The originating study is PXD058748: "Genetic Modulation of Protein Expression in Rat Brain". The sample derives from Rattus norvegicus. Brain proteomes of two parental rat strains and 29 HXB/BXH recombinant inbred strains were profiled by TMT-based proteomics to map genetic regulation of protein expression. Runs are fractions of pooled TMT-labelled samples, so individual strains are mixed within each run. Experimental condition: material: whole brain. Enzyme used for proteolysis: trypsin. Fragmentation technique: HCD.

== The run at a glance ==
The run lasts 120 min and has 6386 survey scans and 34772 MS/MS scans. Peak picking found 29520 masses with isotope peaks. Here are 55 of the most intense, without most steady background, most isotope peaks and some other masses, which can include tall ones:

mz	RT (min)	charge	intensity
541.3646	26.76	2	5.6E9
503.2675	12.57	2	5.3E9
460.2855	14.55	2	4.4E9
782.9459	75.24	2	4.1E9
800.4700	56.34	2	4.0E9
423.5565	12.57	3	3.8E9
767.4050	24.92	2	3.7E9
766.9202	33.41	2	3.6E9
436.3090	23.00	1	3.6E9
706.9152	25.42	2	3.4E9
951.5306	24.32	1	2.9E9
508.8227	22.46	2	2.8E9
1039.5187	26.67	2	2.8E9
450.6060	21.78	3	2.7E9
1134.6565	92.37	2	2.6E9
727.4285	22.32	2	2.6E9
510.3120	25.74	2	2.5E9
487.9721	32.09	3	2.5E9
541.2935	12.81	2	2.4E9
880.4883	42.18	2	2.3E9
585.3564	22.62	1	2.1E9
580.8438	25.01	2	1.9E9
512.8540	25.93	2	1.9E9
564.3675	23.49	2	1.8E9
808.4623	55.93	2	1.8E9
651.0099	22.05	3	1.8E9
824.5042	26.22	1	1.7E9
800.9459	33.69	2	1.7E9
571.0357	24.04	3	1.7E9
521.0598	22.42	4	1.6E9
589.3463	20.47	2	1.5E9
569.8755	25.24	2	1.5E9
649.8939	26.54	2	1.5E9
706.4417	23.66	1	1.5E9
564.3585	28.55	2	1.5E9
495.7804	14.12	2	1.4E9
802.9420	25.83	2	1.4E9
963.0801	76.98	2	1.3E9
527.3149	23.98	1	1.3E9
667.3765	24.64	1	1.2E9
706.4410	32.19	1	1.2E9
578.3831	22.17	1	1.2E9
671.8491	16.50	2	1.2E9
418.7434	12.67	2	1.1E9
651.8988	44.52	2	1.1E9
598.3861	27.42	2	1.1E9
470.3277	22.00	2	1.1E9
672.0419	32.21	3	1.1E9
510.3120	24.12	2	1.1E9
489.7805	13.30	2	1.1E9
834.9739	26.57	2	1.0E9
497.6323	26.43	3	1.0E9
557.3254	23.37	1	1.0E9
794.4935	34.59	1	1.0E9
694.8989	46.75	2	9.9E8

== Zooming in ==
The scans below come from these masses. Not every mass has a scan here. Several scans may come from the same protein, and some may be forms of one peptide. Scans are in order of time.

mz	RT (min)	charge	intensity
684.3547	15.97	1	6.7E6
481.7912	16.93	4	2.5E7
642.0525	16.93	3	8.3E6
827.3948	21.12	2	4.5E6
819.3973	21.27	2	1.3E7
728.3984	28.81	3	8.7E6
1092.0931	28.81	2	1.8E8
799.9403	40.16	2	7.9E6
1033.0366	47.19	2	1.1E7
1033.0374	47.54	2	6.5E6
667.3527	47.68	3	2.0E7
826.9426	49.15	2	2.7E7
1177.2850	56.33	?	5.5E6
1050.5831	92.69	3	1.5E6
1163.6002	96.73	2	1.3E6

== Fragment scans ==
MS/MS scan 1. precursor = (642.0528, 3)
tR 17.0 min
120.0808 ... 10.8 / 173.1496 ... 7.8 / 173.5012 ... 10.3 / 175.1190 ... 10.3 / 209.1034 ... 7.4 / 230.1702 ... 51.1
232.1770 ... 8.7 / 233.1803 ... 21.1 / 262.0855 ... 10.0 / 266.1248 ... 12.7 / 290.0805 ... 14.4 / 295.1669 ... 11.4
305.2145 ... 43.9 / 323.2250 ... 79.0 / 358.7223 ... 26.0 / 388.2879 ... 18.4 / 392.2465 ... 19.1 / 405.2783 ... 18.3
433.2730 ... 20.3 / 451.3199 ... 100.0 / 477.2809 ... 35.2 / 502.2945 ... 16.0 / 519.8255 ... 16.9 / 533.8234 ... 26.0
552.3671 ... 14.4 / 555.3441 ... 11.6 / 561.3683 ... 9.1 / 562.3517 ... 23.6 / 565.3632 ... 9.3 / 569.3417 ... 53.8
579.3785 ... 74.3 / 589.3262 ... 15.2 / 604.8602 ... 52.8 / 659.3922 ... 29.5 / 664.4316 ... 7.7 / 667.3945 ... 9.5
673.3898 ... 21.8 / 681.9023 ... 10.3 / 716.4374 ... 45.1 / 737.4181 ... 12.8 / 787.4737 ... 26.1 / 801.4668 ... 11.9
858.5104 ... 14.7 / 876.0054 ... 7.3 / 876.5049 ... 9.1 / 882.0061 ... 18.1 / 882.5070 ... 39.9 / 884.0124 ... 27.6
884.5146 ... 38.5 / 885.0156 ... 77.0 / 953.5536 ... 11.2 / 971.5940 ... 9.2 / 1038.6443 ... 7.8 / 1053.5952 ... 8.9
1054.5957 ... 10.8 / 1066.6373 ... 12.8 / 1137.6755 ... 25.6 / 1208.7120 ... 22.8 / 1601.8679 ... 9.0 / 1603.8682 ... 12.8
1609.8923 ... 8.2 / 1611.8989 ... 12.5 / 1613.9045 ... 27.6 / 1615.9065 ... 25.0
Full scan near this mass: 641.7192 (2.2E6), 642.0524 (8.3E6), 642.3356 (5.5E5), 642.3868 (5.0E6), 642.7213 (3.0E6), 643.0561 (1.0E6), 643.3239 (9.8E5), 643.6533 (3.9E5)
Fragment annotation:
451.3199,y_1 +K(+304.21)
579.3785,y_2 +Q
716.4374,y_3 +H
358.7223,y_3²⁺
787.4737,y_4 +A
858.5104,y_5 +A
1066.6373,b_4
533.8234,b_4²⁺
1137.6755,b_5 +A
569.3417,b_5²⁺
1208.7120,b_6 +A
604.8602,b_6²⁺
673.3898,b_7²⁺ +H
737.4181,b_8²⁺ +Q
561.3683,y_2-H2O
562.3517,y_2-NH3
1038.6443,a_4
305.2145,intact tag
Possible sequences:
- (+304.21)-EAEK(+304.21)AAHQK(+304.21), 0.99

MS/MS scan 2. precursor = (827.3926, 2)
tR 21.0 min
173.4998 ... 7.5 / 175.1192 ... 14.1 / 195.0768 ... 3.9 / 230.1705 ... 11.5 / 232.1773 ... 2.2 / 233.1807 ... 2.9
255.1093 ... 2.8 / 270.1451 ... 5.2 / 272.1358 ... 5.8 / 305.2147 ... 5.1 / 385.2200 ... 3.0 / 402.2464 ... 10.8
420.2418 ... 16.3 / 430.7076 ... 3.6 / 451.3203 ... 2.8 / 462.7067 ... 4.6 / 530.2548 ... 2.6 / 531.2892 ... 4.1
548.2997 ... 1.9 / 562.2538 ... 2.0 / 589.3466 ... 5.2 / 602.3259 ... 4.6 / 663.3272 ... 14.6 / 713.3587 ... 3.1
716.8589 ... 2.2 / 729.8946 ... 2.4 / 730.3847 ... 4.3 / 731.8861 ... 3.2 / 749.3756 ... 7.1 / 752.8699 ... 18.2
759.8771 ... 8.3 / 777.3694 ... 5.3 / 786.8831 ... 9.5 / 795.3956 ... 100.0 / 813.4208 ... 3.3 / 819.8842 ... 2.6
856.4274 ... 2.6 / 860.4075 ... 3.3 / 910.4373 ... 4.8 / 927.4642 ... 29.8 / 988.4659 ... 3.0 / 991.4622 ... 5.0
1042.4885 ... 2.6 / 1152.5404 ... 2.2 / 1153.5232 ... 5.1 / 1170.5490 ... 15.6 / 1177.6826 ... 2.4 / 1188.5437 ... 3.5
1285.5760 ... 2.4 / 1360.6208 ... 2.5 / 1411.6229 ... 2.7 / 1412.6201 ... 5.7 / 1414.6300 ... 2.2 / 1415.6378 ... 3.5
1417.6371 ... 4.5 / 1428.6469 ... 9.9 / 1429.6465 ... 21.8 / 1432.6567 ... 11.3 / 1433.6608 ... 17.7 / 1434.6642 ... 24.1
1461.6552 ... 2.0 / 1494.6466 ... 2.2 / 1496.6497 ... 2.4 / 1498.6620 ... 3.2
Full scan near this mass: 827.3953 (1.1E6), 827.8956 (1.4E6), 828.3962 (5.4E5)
Fragment annotation:
175.1192,y_1 +R
402.2464,y_3 +LN
531.2892,y_4 +E
602.3259,y_5 +A
730.3847,y_6 +Q
991.4622,y_8 +NM(+15.99)
420.2418,b_1 +(+304.21)-D
548.2997,b_2 +Q
663.3272,b_3 +D
777.3694,b_4 +N
272.1358,y_2-NH3
385.2200,y_3-NH3
713.3587,y_6-NH3
813.4208,y_7-CH4SO
927.4642,y_8-CH4SO
1042.4885,y_9-CH4SO
1170.5490,y_10-CH4SO
860.4075,b_5-CH4SO
988.4659,b_6-CH4SO
1188.5437,b_8-CH4SO
1461.6552,b_10-H2O
749.3756,a_4
795.3956,prec-CH4SO²⁺
305.2147,intact tag
Possible sequences:
- (+304.21)-DQDNM(+15.99)QAELNR, 0.99

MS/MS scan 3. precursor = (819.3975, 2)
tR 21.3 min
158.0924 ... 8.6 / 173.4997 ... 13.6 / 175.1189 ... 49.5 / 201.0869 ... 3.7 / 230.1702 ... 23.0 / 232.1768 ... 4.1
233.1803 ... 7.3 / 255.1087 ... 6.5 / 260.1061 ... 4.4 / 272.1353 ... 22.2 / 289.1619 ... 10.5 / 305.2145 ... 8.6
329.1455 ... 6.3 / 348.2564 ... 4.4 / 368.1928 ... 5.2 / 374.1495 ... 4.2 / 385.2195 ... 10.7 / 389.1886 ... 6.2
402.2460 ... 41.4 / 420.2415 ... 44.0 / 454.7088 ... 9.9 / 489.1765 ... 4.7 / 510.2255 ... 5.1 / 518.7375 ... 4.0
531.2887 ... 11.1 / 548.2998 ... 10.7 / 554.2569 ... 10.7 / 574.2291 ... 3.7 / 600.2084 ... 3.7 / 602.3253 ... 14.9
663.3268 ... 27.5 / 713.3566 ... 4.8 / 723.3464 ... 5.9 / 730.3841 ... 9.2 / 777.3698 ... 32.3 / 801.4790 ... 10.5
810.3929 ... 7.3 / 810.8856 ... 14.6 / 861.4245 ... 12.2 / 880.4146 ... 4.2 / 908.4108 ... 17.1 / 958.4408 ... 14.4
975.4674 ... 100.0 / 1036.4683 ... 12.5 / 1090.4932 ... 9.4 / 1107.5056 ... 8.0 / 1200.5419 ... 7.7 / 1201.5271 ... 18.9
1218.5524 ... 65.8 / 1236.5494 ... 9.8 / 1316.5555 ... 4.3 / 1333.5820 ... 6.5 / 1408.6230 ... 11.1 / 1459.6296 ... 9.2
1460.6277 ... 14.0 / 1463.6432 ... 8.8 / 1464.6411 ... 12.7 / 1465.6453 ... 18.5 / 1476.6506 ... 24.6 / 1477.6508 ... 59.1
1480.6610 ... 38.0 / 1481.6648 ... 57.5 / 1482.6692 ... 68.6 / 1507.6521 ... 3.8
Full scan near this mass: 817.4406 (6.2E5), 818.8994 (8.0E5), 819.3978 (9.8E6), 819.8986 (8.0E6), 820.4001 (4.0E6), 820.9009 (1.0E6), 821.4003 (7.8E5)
Relative to scan 2, the neutral mass is about 15.99 Da lighter. Shared peaks include scan 2's b_2, b_3, b_4, y_1, y_3, y_4, y_5 and y_6. Moved by the same mass: scan 2's y_8 to 975.4674.
Fragment annotation:
175.1189,y_1 +R
289.1619,y_2 +N
402.2460,y_3 +L
531.2887,y_4 +E
602.3253,y_5 +A
730.3841,y_6 +Q
861.4245,y_7 +M
975.4674,y_8 +N
1090.4932,y_9 +D
1218.5524,y_10 +Q
420.2415,b_1 +(+304.21)-D
548.2998,b_2 +Q
663.3268,b_3 +D
777.3698,b_4 +N
908.4108,b_5 +M
1036.4683,b_6 +Q
1107.5056,b_7 +A
1236.5494,b_8 +E
158.0924,y_1-NH3
272.1353,y_2-NH3
385.2195,y_3-NH3
713.3566,y_6-NH3
958.4408,y_8-NH3
1200.5419,y_10-H2O
1201.5271,y_10-NH3
880.4146,a_5
810.3929,prec-H2O²⁺
810.8856,prec-NH3²⁺
201.0869,internal-AE
260.1061,internal-MQ
329.1455,internal-QAE
374.1495,internal-NMQ
489.1765,internal-QDNM
305.2145,intact tag
Possible sequences:
- (+304.21)-DQDNMQAELNR, 0.99

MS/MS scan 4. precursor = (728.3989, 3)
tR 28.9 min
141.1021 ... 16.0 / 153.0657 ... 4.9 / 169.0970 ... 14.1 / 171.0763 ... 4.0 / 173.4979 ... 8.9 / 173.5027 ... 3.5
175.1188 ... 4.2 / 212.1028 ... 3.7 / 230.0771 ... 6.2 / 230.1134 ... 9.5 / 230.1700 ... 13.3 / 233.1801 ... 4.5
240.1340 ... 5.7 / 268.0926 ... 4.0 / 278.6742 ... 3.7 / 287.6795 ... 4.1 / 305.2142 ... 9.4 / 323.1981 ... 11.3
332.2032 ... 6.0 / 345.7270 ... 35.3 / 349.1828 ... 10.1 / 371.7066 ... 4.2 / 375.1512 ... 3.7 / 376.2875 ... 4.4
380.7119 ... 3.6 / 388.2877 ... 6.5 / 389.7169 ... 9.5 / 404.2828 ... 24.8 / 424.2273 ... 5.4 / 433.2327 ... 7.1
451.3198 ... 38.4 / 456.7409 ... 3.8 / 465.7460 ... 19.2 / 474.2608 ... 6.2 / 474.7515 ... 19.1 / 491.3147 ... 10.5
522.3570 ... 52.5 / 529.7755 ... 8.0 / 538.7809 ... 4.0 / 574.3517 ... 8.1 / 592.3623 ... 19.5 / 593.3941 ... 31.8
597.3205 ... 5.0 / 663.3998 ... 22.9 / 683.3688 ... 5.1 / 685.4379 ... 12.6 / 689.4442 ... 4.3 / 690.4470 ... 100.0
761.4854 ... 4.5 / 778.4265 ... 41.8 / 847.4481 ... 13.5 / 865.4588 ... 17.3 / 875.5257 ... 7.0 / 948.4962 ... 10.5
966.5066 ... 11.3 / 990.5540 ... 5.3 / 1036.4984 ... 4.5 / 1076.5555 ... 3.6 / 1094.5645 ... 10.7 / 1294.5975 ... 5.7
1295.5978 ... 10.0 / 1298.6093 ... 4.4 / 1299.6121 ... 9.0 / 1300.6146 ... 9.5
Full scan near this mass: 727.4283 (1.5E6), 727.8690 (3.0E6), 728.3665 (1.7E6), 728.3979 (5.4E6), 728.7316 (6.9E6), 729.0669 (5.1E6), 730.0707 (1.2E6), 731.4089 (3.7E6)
Fragment annotation:
451.3198,y_1 +K(+304.21)
522.3570,y_2 +A
593.3941,y_3 +A
690.4470,y_4 +P
345.7270,y_4²⁺
761.4854,y_5 +A
875.5257,y_7 +GG
990.5540,y_8 +D
404.2828,b_1 +(+304.21)-V
491.3147,b_2 +S
592.3623,b_3 +T
663.3998,b_4 +A
778.4265,b_5 +D
865.4588,b_6 +S
966.5066,b_7 +T
1094.5645,b_8 +Q
574.3517,b_3-H2O
847.4481,b_6-H2O
948.4962,b_7-H2O
1076.5555,b_8-H2O
376.2875,a_1
141.1021,internal-AP-CO
169.0970,internal-AP
212.1028,internal-TQ-H2O
230.0771,internal-DGG
230.1134,internal-TQ
240.1340,internal-APA
375.1512,internal-STAD
305.2142,intact tag
Possible sequences:
- (+304.21)-VSTADSTQVDGGAPAAK(+304.21), 0.99

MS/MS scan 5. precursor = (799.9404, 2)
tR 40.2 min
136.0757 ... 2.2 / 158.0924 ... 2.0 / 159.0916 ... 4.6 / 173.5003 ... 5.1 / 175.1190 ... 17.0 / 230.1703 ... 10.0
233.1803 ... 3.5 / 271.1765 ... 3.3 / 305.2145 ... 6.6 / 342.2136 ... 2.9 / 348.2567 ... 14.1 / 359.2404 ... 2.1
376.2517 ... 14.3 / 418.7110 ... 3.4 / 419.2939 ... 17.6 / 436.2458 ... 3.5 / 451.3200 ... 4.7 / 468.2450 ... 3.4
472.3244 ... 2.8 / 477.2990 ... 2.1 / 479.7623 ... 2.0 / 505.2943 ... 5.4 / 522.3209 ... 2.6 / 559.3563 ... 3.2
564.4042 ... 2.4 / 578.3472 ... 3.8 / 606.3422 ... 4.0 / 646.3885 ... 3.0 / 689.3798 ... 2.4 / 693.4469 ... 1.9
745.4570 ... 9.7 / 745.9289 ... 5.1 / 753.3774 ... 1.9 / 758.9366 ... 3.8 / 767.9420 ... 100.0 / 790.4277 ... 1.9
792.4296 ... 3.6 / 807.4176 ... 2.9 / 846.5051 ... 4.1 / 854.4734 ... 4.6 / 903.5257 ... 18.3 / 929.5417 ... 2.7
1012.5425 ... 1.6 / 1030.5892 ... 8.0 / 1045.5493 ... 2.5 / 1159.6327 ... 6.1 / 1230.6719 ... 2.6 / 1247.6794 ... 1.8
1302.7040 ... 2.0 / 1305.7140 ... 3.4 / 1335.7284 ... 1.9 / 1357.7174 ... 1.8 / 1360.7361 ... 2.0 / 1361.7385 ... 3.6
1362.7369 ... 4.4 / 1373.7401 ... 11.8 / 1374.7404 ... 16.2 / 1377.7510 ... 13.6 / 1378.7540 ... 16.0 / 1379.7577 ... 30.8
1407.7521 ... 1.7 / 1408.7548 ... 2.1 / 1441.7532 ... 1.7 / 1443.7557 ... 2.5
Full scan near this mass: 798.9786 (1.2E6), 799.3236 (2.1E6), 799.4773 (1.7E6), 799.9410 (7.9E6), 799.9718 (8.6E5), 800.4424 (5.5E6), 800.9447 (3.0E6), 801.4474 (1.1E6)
Fragment annotation:
175.1190,y_1 +R
359.2404,y_3 +AI
472.3244,y_4 +L
559.3563,y_5 +S
646.3885,y_6 +S
745.4570,y_7 +V
846.5051,y_8 +T
376.2517,b_1 +(+304.21)-A
505.2943,b_2 +E
606.3422,b_3 +T
753.3774,b_4 +M(+15.99)
158.0924,y_1-NH3
271.1765,y_2-NH3
342.2136,y_3-NH3
929.5417,y_9-CH4SO
1030.5892,y_10-CH4SO
1159.6327,y_11-CH4SO
689.3798,b_4-CH4SO
790.4277,b_5-CH4SO
1247.6794,b_10-CH4SO
348.2567,a_1
477.2990,a_2
578.3472,a_3
767.9420,prec-CH4SO²⁺
305.2145,intact tag
Possible sequences:
- (+304.21)-AETM(+15.99)TVSSLAIR, 0.99

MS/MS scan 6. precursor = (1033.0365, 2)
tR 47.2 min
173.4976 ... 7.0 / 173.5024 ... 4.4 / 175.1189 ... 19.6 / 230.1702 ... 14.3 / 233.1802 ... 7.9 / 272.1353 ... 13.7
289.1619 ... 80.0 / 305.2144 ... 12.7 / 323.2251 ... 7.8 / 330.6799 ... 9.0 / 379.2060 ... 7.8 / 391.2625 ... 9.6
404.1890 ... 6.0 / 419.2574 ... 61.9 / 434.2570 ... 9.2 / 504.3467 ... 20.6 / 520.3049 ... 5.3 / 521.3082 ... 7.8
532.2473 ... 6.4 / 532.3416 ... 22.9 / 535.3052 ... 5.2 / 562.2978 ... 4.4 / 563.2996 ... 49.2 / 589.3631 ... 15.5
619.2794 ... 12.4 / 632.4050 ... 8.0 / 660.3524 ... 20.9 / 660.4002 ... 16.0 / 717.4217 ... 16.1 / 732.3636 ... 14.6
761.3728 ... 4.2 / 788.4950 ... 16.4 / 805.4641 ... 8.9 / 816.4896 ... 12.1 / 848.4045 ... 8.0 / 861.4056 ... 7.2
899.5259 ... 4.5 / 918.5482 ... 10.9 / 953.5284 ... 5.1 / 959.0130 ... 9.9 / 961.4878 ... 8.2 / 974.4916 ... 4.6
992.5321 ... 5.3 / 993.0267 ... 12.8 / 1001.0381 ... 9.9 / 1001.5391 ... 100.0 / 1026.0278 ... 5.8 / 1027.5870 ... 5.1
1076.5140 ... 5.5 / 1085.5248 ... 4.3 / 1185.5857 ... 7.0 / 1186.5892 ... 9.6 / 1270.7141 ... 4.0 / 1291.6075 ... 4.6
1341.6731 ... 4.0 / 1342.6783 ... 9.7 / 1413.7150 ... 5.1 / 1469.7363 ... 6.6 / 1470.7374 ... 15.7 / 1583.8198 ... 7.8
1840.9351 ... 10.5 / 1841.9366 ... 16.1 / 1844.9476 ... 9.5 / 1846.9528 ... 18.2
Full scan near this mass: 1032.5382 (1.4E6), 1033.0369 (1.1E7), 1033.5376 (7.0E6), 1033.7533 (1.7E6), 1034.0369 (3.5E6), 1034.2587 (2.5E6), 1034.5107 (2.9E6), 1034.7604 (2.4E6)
Fragment annotation:
175.1189,y_1 +R
289.1619,y_2 +N
404.1890,y_3 +D
532.2473,y_4 +Q
619.2794,y_5 +S
732.3636,y_6 +I
861.4056,y_7 +E
974.4916,y_8 +I
419.2574,b_1 +(+304.21)-N
532.3416,b_2 +I
589.3631,b_3 +G
660.4002,b_4 +A
717.4217,b_5 +G
816.4896,b_6 +V
272.1353,y_2-NH3
1085.5248,y_9-NH3
1185.5857,y_10-CH4SO
1341.6731,y_12-CH4SO
1469.7363,y_14-CH4SO
899.5259,b_7-CH4SO
1027.5870,b_8-CH4SO
391.2625,a_1
504.3467,a_2
632.4050,a_4
788.4950,a_6
1001.0381,prec-CH4SO²⁺
305.2144,intact tag
1186.5892,y_10-CH4SO+i
Possible sequences:
- (+304.21)-NIGAGVM(+15.99)QIEISQDNR, 0.99

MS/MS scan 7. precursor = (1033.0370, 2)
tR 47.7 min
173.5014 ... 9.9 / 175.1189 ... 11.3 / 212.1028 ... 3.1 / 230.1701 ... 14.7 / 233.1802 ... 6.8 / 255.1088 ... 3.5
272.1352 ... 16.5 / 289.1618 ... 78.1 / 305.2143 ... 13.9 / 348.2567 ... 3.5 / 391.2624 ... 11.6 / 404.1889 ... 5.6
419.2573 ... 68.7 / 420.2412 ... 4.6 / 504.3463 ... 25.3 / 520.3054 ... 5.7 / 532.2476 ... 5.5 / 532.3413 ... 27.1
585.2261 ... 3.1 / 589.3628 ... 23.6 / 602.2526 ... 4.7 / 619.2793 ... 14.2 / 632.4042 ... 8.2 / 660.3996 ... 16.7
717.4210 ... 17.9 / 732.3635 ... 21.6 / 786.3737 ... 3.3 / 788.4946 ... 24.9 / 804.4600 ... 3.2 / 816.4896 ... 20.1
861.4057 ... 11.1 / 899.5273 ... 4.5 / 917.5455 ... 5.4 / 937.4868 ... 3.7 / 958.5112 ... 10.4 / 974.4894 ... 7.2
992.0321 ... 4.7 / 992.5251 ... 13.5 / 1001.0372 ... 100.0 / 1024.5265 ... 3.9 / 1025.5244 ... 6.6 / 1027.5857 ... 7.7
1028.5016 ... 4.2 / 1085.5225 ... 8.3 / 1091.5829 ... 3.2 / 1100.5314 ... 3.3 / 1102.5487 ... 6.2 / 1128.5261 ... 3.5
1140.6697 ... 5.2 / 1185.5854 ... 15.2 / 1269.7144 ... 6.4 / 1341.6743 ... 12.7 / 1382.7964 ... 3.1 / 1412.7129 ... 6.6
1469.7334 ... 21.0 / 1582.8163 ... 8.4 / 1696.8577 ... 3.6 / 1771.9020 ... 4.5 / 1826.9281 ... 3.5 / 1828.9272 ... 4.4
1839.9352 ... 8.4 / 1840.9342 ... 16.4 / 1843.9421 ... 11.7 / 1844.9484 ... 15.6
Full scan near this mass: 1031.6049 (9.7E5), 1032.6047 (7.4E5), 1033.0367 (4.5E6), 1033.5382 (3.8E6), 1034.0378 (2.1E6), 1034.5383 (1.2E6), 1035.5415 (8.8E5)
Same precursor as scan 6 and at about the same time. Recurring here: that scan's y_1, y_2, y_3, y_4, y_5, y_6, y_7 and y_8.
Fragment annotation:
175.1189,y_1 +R
289.1618,y_2 +N
404.1889,y_3 +D
532.2476,y_4 +Q
619.2793,y_5 +S
732.3635,y_6 +I
861.4057,y_7 +E
974.4894,y_8 +I
1102.5487,y_9 +Q
419.2573,b_1 +(+304.21)-N
532.3413,b_2 +I
589.3628,b_3 +G
660.3996,b_4 +A
717.4210,b_5 +G
816.4896,b_6 +V
1091.5829,b_8 +M(+15.99)Q
272.1352,y_2-NH3
602.2526,y_5-NH3
1085.5225,y_9-NH3
1185.5854,y_10-CH4SO
1341.6743,y_12-CH4SO
1412.7129,y_13-CH4SO
1469.7334,y_14-CH4SO
1582.8163,y_15-CH4SO
899.5273,b_7-CH4SO
1027.5857,b_8-CH4SO
1140.6697,b_9-CH4SO
1269.7144,b_10-CH4SO
1382.7964,b_11-CH4SO
391.2624,a_1
504.3463,a_2
632.4042,a_4
788.4946,a_6
1001.0372,prec-CH4SO²⁺
1024.5265,prec-NH3²⁺
305.2143,intact tag
Possible sequences:
- (+304.21)-NIGAGVM(+15.99)QIEISQDNR, 0.99

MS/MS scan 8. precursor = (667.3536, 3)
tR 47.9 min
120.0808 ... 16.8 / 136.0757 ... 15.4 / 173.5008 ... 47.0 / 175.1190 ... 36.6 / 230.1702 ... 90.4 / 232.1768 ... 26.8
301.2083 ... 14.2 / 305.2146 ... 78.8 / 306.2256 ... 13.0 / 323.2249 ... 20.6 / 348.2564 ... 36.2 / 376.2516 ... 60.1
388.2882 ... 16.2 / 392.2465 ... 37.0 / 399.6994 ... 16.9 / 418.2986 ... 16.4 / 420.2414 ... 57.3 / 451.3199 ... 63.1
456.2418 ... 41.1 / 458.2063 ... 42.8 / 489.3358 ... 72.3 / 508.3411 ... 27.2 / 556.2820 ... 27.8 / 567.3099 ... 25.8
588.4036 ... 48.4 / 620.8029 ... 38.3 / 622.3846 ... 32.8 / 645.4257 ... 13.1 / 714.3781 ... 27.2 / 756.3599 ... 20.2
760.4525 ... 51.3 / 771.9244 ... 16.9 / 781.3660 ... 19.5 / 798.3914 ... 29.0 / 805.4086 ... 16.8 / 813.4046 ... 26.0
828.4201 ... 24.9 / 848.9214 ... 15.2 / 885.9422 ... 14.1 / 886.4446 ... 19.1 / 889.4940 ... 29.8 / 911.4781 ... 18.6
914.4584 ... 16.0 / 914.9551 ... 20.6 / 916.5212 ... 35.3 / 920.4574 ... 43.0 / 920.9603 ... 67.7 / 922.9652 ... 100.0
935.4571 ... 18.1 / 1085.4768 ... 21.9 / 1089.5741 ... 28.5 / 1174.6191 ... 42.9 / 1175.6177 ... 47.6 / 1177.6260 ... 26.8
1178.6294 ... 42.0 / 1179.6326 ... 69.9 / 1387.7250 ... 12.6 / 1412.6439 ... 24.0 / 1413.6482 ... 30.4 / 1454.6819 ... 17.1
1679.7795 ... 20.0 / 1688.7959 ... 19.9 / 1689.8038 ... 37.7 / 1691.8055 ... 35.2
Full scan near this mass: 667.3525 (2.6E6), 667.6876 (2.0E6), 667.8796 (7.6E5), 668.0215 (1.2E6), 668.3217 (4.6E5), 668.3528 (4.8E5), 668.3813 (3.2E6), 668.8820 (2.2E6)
Fragment annotation: none
Possible sequences: unidentified

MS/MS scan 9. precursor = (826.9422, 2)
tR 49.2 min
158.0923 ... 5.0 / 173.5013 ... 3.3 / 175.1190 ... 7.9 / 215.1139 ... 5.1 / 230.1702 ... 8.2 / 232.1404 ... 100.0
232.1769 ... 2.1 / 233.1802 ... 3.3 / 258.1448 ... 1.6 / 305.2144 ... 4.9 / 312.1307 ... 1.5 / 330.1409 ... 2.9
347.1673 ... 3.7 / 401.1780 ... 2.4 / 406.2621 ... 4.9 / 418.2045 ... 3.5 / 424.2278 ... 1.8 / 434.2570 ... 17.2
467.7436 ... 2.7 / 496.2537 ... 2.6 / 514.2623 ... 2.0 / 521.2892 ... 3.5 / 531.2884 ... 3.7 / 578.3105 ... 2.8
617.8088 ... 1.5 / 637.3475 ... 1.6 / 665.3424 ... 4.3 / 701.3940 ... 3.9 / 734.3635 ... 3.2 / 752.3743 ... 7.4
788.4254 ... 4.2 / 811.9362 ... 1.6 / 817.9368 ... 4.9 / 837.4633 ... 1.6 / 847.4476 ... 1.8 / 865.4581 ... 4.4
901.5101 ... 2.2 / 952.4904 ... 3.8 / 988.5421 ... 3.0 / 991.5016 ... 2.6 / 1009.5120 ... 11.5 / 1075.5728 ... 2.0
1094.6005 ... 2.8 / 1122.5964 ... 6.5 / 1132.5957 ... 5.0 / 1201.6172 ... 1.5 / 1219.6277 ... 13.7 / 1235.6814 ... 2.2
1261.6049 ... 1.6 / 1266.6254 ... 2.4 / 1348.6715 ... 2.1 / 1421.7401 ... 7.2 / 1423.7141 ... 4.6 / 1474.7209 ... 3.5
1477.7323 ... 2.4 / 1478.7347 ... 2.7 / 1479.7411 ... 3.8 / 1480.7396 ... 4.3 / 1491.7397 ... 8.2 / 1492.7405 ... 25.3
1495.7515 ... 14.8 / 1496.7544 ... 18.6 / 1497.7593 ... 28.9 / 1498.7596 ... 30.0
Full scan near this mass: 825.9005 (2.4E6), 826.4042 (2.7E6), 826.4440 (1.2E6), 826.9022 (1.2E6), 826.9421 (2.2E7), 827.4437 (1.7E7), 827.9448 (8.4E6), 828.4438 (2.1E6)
Fragment annotation:
175.1190,y_1 +R
232.1404,y_2 +G
347.1673,y_3 +D
418.2045,y_4 +A
531.2884,y_5 +L
701.3940,y_7 +GI
788.4254,y_8 +S
901.5101,y_9 +L
988.5421,y_10 +S
1075.5728,y_11 +S
1132.5957,y_12 +G
1219.6277,y_13 +S
434.2570,b_1 +(+304.21)-E
521.2892,b_2 +S
578.3105,b_3 +G
665.3424,b_4 +S
752.3743,b_5 +S
865.4581,b_6 +L
952.4904,b_7 +S
1009.5120,b_8 +G
1122.5964,b_9 +I
1235.6814,b_10 +L
1421.7401,b_12 +AD
158.0923,y_1-NH3
215.1139,y_2-NH3
330.1409,y_3-NH3
401.1780,y_4-NH3
514.2623,y_5-NH3
1201.6172,y_13-H2O
734.3635,b_5-H2O
847.4476,b_6-H2O
991.5016,b_8-H2O
406.2621,a_1
637.3475,a_4
837.4633,a_6
1094.6005,a_9
817.9368,prec-H2O²⁺
258.1448,internal-LSG
305.2144,intact tag
Possible sequences:
- (+304.21)-ESGSSLSGILADGR, 0.99

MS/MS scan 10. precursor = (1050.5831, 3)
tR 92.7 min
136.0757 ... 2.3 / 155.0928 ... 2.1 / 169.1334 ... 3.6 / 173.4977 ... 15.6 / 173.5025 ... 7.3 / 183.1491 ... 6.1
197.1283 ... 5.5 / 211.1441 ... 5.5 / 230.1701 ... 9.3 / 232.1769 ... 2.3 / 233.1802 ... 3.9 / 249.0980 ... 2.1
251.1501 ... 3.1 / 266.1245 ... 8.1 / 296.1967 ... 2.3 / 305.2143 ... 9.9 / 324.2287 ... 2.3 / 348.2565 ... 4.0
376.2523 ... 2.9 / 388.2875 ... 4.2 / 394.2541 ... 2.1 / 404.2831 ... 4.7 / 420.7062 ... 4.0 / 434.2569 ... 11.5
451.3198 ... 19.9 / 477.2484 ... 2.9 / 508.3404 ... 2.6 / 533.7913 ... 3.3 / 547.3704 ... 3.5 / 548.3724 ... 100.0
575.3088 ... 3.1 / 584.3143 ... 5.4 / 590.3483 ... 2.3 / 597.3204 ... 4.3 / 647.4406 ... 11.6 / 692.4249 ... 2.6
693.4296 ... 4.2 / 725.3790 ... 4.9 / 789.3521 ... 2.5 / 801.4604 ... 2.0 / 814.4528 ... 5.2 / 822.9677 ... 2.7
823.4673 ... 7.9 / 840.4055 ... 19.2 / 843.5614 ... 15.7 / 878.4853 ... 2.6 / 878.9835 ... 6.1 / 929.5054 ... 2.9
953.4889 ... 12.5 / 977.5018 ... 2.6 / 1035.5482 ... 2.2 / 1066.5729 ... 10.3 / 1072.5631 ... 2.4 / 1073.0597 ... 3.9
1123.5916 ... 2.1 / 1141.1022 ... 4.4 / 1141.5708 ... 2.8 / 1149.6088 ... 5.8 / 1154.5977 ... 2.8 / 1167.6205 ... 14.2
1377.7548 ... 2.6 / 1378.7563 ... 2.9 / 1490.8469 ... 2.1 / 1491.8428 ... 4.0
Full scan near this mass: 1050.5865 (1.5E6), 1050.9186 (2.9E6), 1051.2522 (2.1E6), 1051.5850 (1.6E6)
Fragment annotation:
451.3198,y_1 +K(+304.21)
548.3724,y_2 +P
647.4406,y_3 +V
843.5614,y_5 +PV
434.2569,b_1 +(+304.21)-E
597.3204,b_2 +Y
725.3790,b_3 +Q
840.4055,b_4 +D
953.4889,b_5 +L
1066.5729,b_6 +L
1167.6205,b_7 +T
1377.7548,b_9 +PL
1490.8469,b_10 +L
814.4528,b_11²⁺ +H
878.4853,b_12²⁺ +Q
1072.5631,b_16²⁺
1149.6088,b_7-H2O
1035.5482,b_15-NH3²⁺
169.1334,internal-PV-CO
183.1491,internal-PL-CO
197.1283,internal-PV
211.1441,internal-PL
251.1501,internal-LH
266.1245,internal-HQ
296.1967,internal-PVV
324.2287,internal-PLL
136.0757,imm(Y)
305.2143,intact tag
1073.0597,b_16²⁺+i
1378.7563,b_9+i
Possible sequences:
- (+304.21)-EYQDLLTPLLHQTTEGYPVVPK(+304.21), 0.99

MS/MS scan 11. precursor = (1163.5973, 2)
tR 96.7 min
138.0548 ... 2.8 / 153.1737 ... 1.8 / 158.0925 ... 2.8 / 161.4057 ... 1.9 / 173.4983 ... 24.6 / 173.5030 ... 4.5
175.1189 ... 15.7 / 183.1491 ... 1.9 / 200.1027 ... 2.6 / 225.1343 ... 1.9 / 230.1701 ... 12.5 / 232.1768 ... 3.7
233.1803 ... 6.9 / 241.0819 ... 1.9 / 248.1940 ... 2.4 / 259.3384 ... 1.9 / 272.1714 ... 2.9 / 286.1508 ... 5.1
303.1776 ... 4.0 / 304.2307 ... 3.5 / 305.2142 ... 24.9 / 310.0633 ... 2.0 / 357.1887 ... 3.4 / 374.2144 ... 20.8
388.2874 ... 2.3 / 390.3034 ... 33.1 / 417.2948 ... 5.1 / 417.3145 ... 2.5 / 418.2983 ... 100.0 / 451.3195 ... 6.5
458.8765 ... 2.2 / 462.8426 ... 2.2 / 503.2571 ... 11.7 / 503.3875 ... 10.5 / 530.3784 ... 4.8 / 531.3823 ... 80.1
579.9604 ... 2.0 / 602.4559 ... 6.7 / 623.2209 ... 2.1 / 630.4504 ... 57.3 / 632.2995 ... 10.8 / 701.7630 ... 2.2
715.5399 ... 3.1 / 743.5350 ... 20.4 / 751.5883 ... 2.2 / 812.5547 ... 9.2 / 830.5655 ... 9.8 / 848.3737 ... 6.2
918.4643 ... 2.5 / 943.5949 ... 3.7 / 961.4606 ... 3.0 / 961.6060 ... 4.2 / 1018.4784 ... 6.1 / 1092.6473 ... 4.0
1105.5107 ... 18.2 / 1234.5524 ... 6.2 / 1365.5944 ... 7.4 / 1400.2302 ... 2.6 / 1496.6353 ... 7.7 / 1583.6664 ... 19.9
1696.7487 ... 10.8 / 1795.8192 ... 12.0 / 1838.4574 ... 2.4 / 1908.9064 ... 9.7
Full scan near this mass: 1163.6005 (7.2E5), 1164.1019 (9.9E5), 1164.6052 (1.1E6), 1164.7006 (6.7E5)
Fragment annotation:
175.1189,y_1 +R
303.1776,y_2 +Q
374.2144,y_3 +A
503.2571,y_4 +E
632.2995,y_5 +E
848.3737,y_7 +SE
961.4606,y_8 +L
1018.4784,y_9 +G
1105.5107,y_10 +S
1234.5524,y_11 +E
1365.5944,y_12 +M
1496.6353,y_13 +M
1583.6664,y_14 +S
1696.7487,y_15 +I
1795.8192,y_16 +V
1908.9064,y_17 +I
418.2983,b_1 +(+304.21)-L
531.3823,b_2 +I
630.4504,b_3 +V
743.5350,b_4 +I
830.5655,b_5 +S
961.6060,b_6 +M
1092.6473,b_7 +M
158.0925,y_1-NH3
286.1508,y_2-NH3
357.1887,y_3-NH3
812.5547,b_5-H2O
943.5949,b_6-H2O
390.3034,a_1
503.3875,a_2
602.4559,a_3
715.5399,a_4
200.1027,internal-AQ
305.2142,intact tag
Possible sequences:
- (+304.21)-LIVISMMESGLSEEEAQR, 0.99

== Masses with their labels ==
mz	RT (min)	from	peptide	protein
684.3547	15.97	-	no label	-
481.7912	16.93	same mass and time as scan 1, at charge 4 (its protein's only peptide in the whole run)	(+304.21)-EAEK(+304.21)AAHQK(+304.21)	Pop1 (rests on one peptide)
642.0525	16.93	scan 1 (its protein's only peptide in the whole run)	(+304.21)-EAEK(+304.21)AAHQK(+304.21)	Pop1 (rests on one peptide)
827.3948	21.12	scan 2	(+304.21)-DQDNM(+15.99)QAELNR	Kif5b
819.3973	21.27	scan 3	(+304.21)-DQDNMQAELNR	Kif5b
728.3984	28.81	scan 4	(+304.21)-VSTADSTQVDGGAPAAK(+304.21)	Epb41l1 (or a close relative)
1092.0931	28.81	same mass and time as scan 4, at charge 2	(+304.21)-VSTADSTQVDGGAPAAK(+304.21)	Epb41l1 (or a close relative)
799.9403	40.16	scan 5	(+304.21)-AETM(+15.99)TVSSLAIR	Epb41l1 (or a close relative)
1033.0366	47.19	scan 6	(+304.21)-NIGAGVM(+15.99)QIEISQDNR	Dmxl2
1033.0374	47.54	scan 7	(+304.21)-NIGAGVM(+15.99)QIEISQDNR	Dmxl2
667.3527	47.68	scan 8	no label	-
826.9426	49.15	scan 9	(+304.21)-ESGSSLSGILADGR	Epb41l1 (or a close relative)
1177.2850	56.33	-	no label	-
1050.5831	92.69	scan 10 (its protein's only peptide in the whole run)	(+304.21)-EYQDLLTPLLHQTTEGYPVVPK(+304.21)	Phkb (rests on one peptide)
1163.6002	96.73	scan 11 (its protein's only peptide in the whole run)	(+304.21)-LIVISMMESGLSEEEAQR	Me2 (rests on one peptide)

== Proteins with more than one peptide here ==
- Scans 4, 5 and 9: 3 peptides of Isoform L of Band 4.1-like protein 1 (Epb41l1, Q9WTP0-2). These scans cover residues 619-632, 1368-1379 and 1392-1408 of its 1551 residues. Each could also come from a close relative.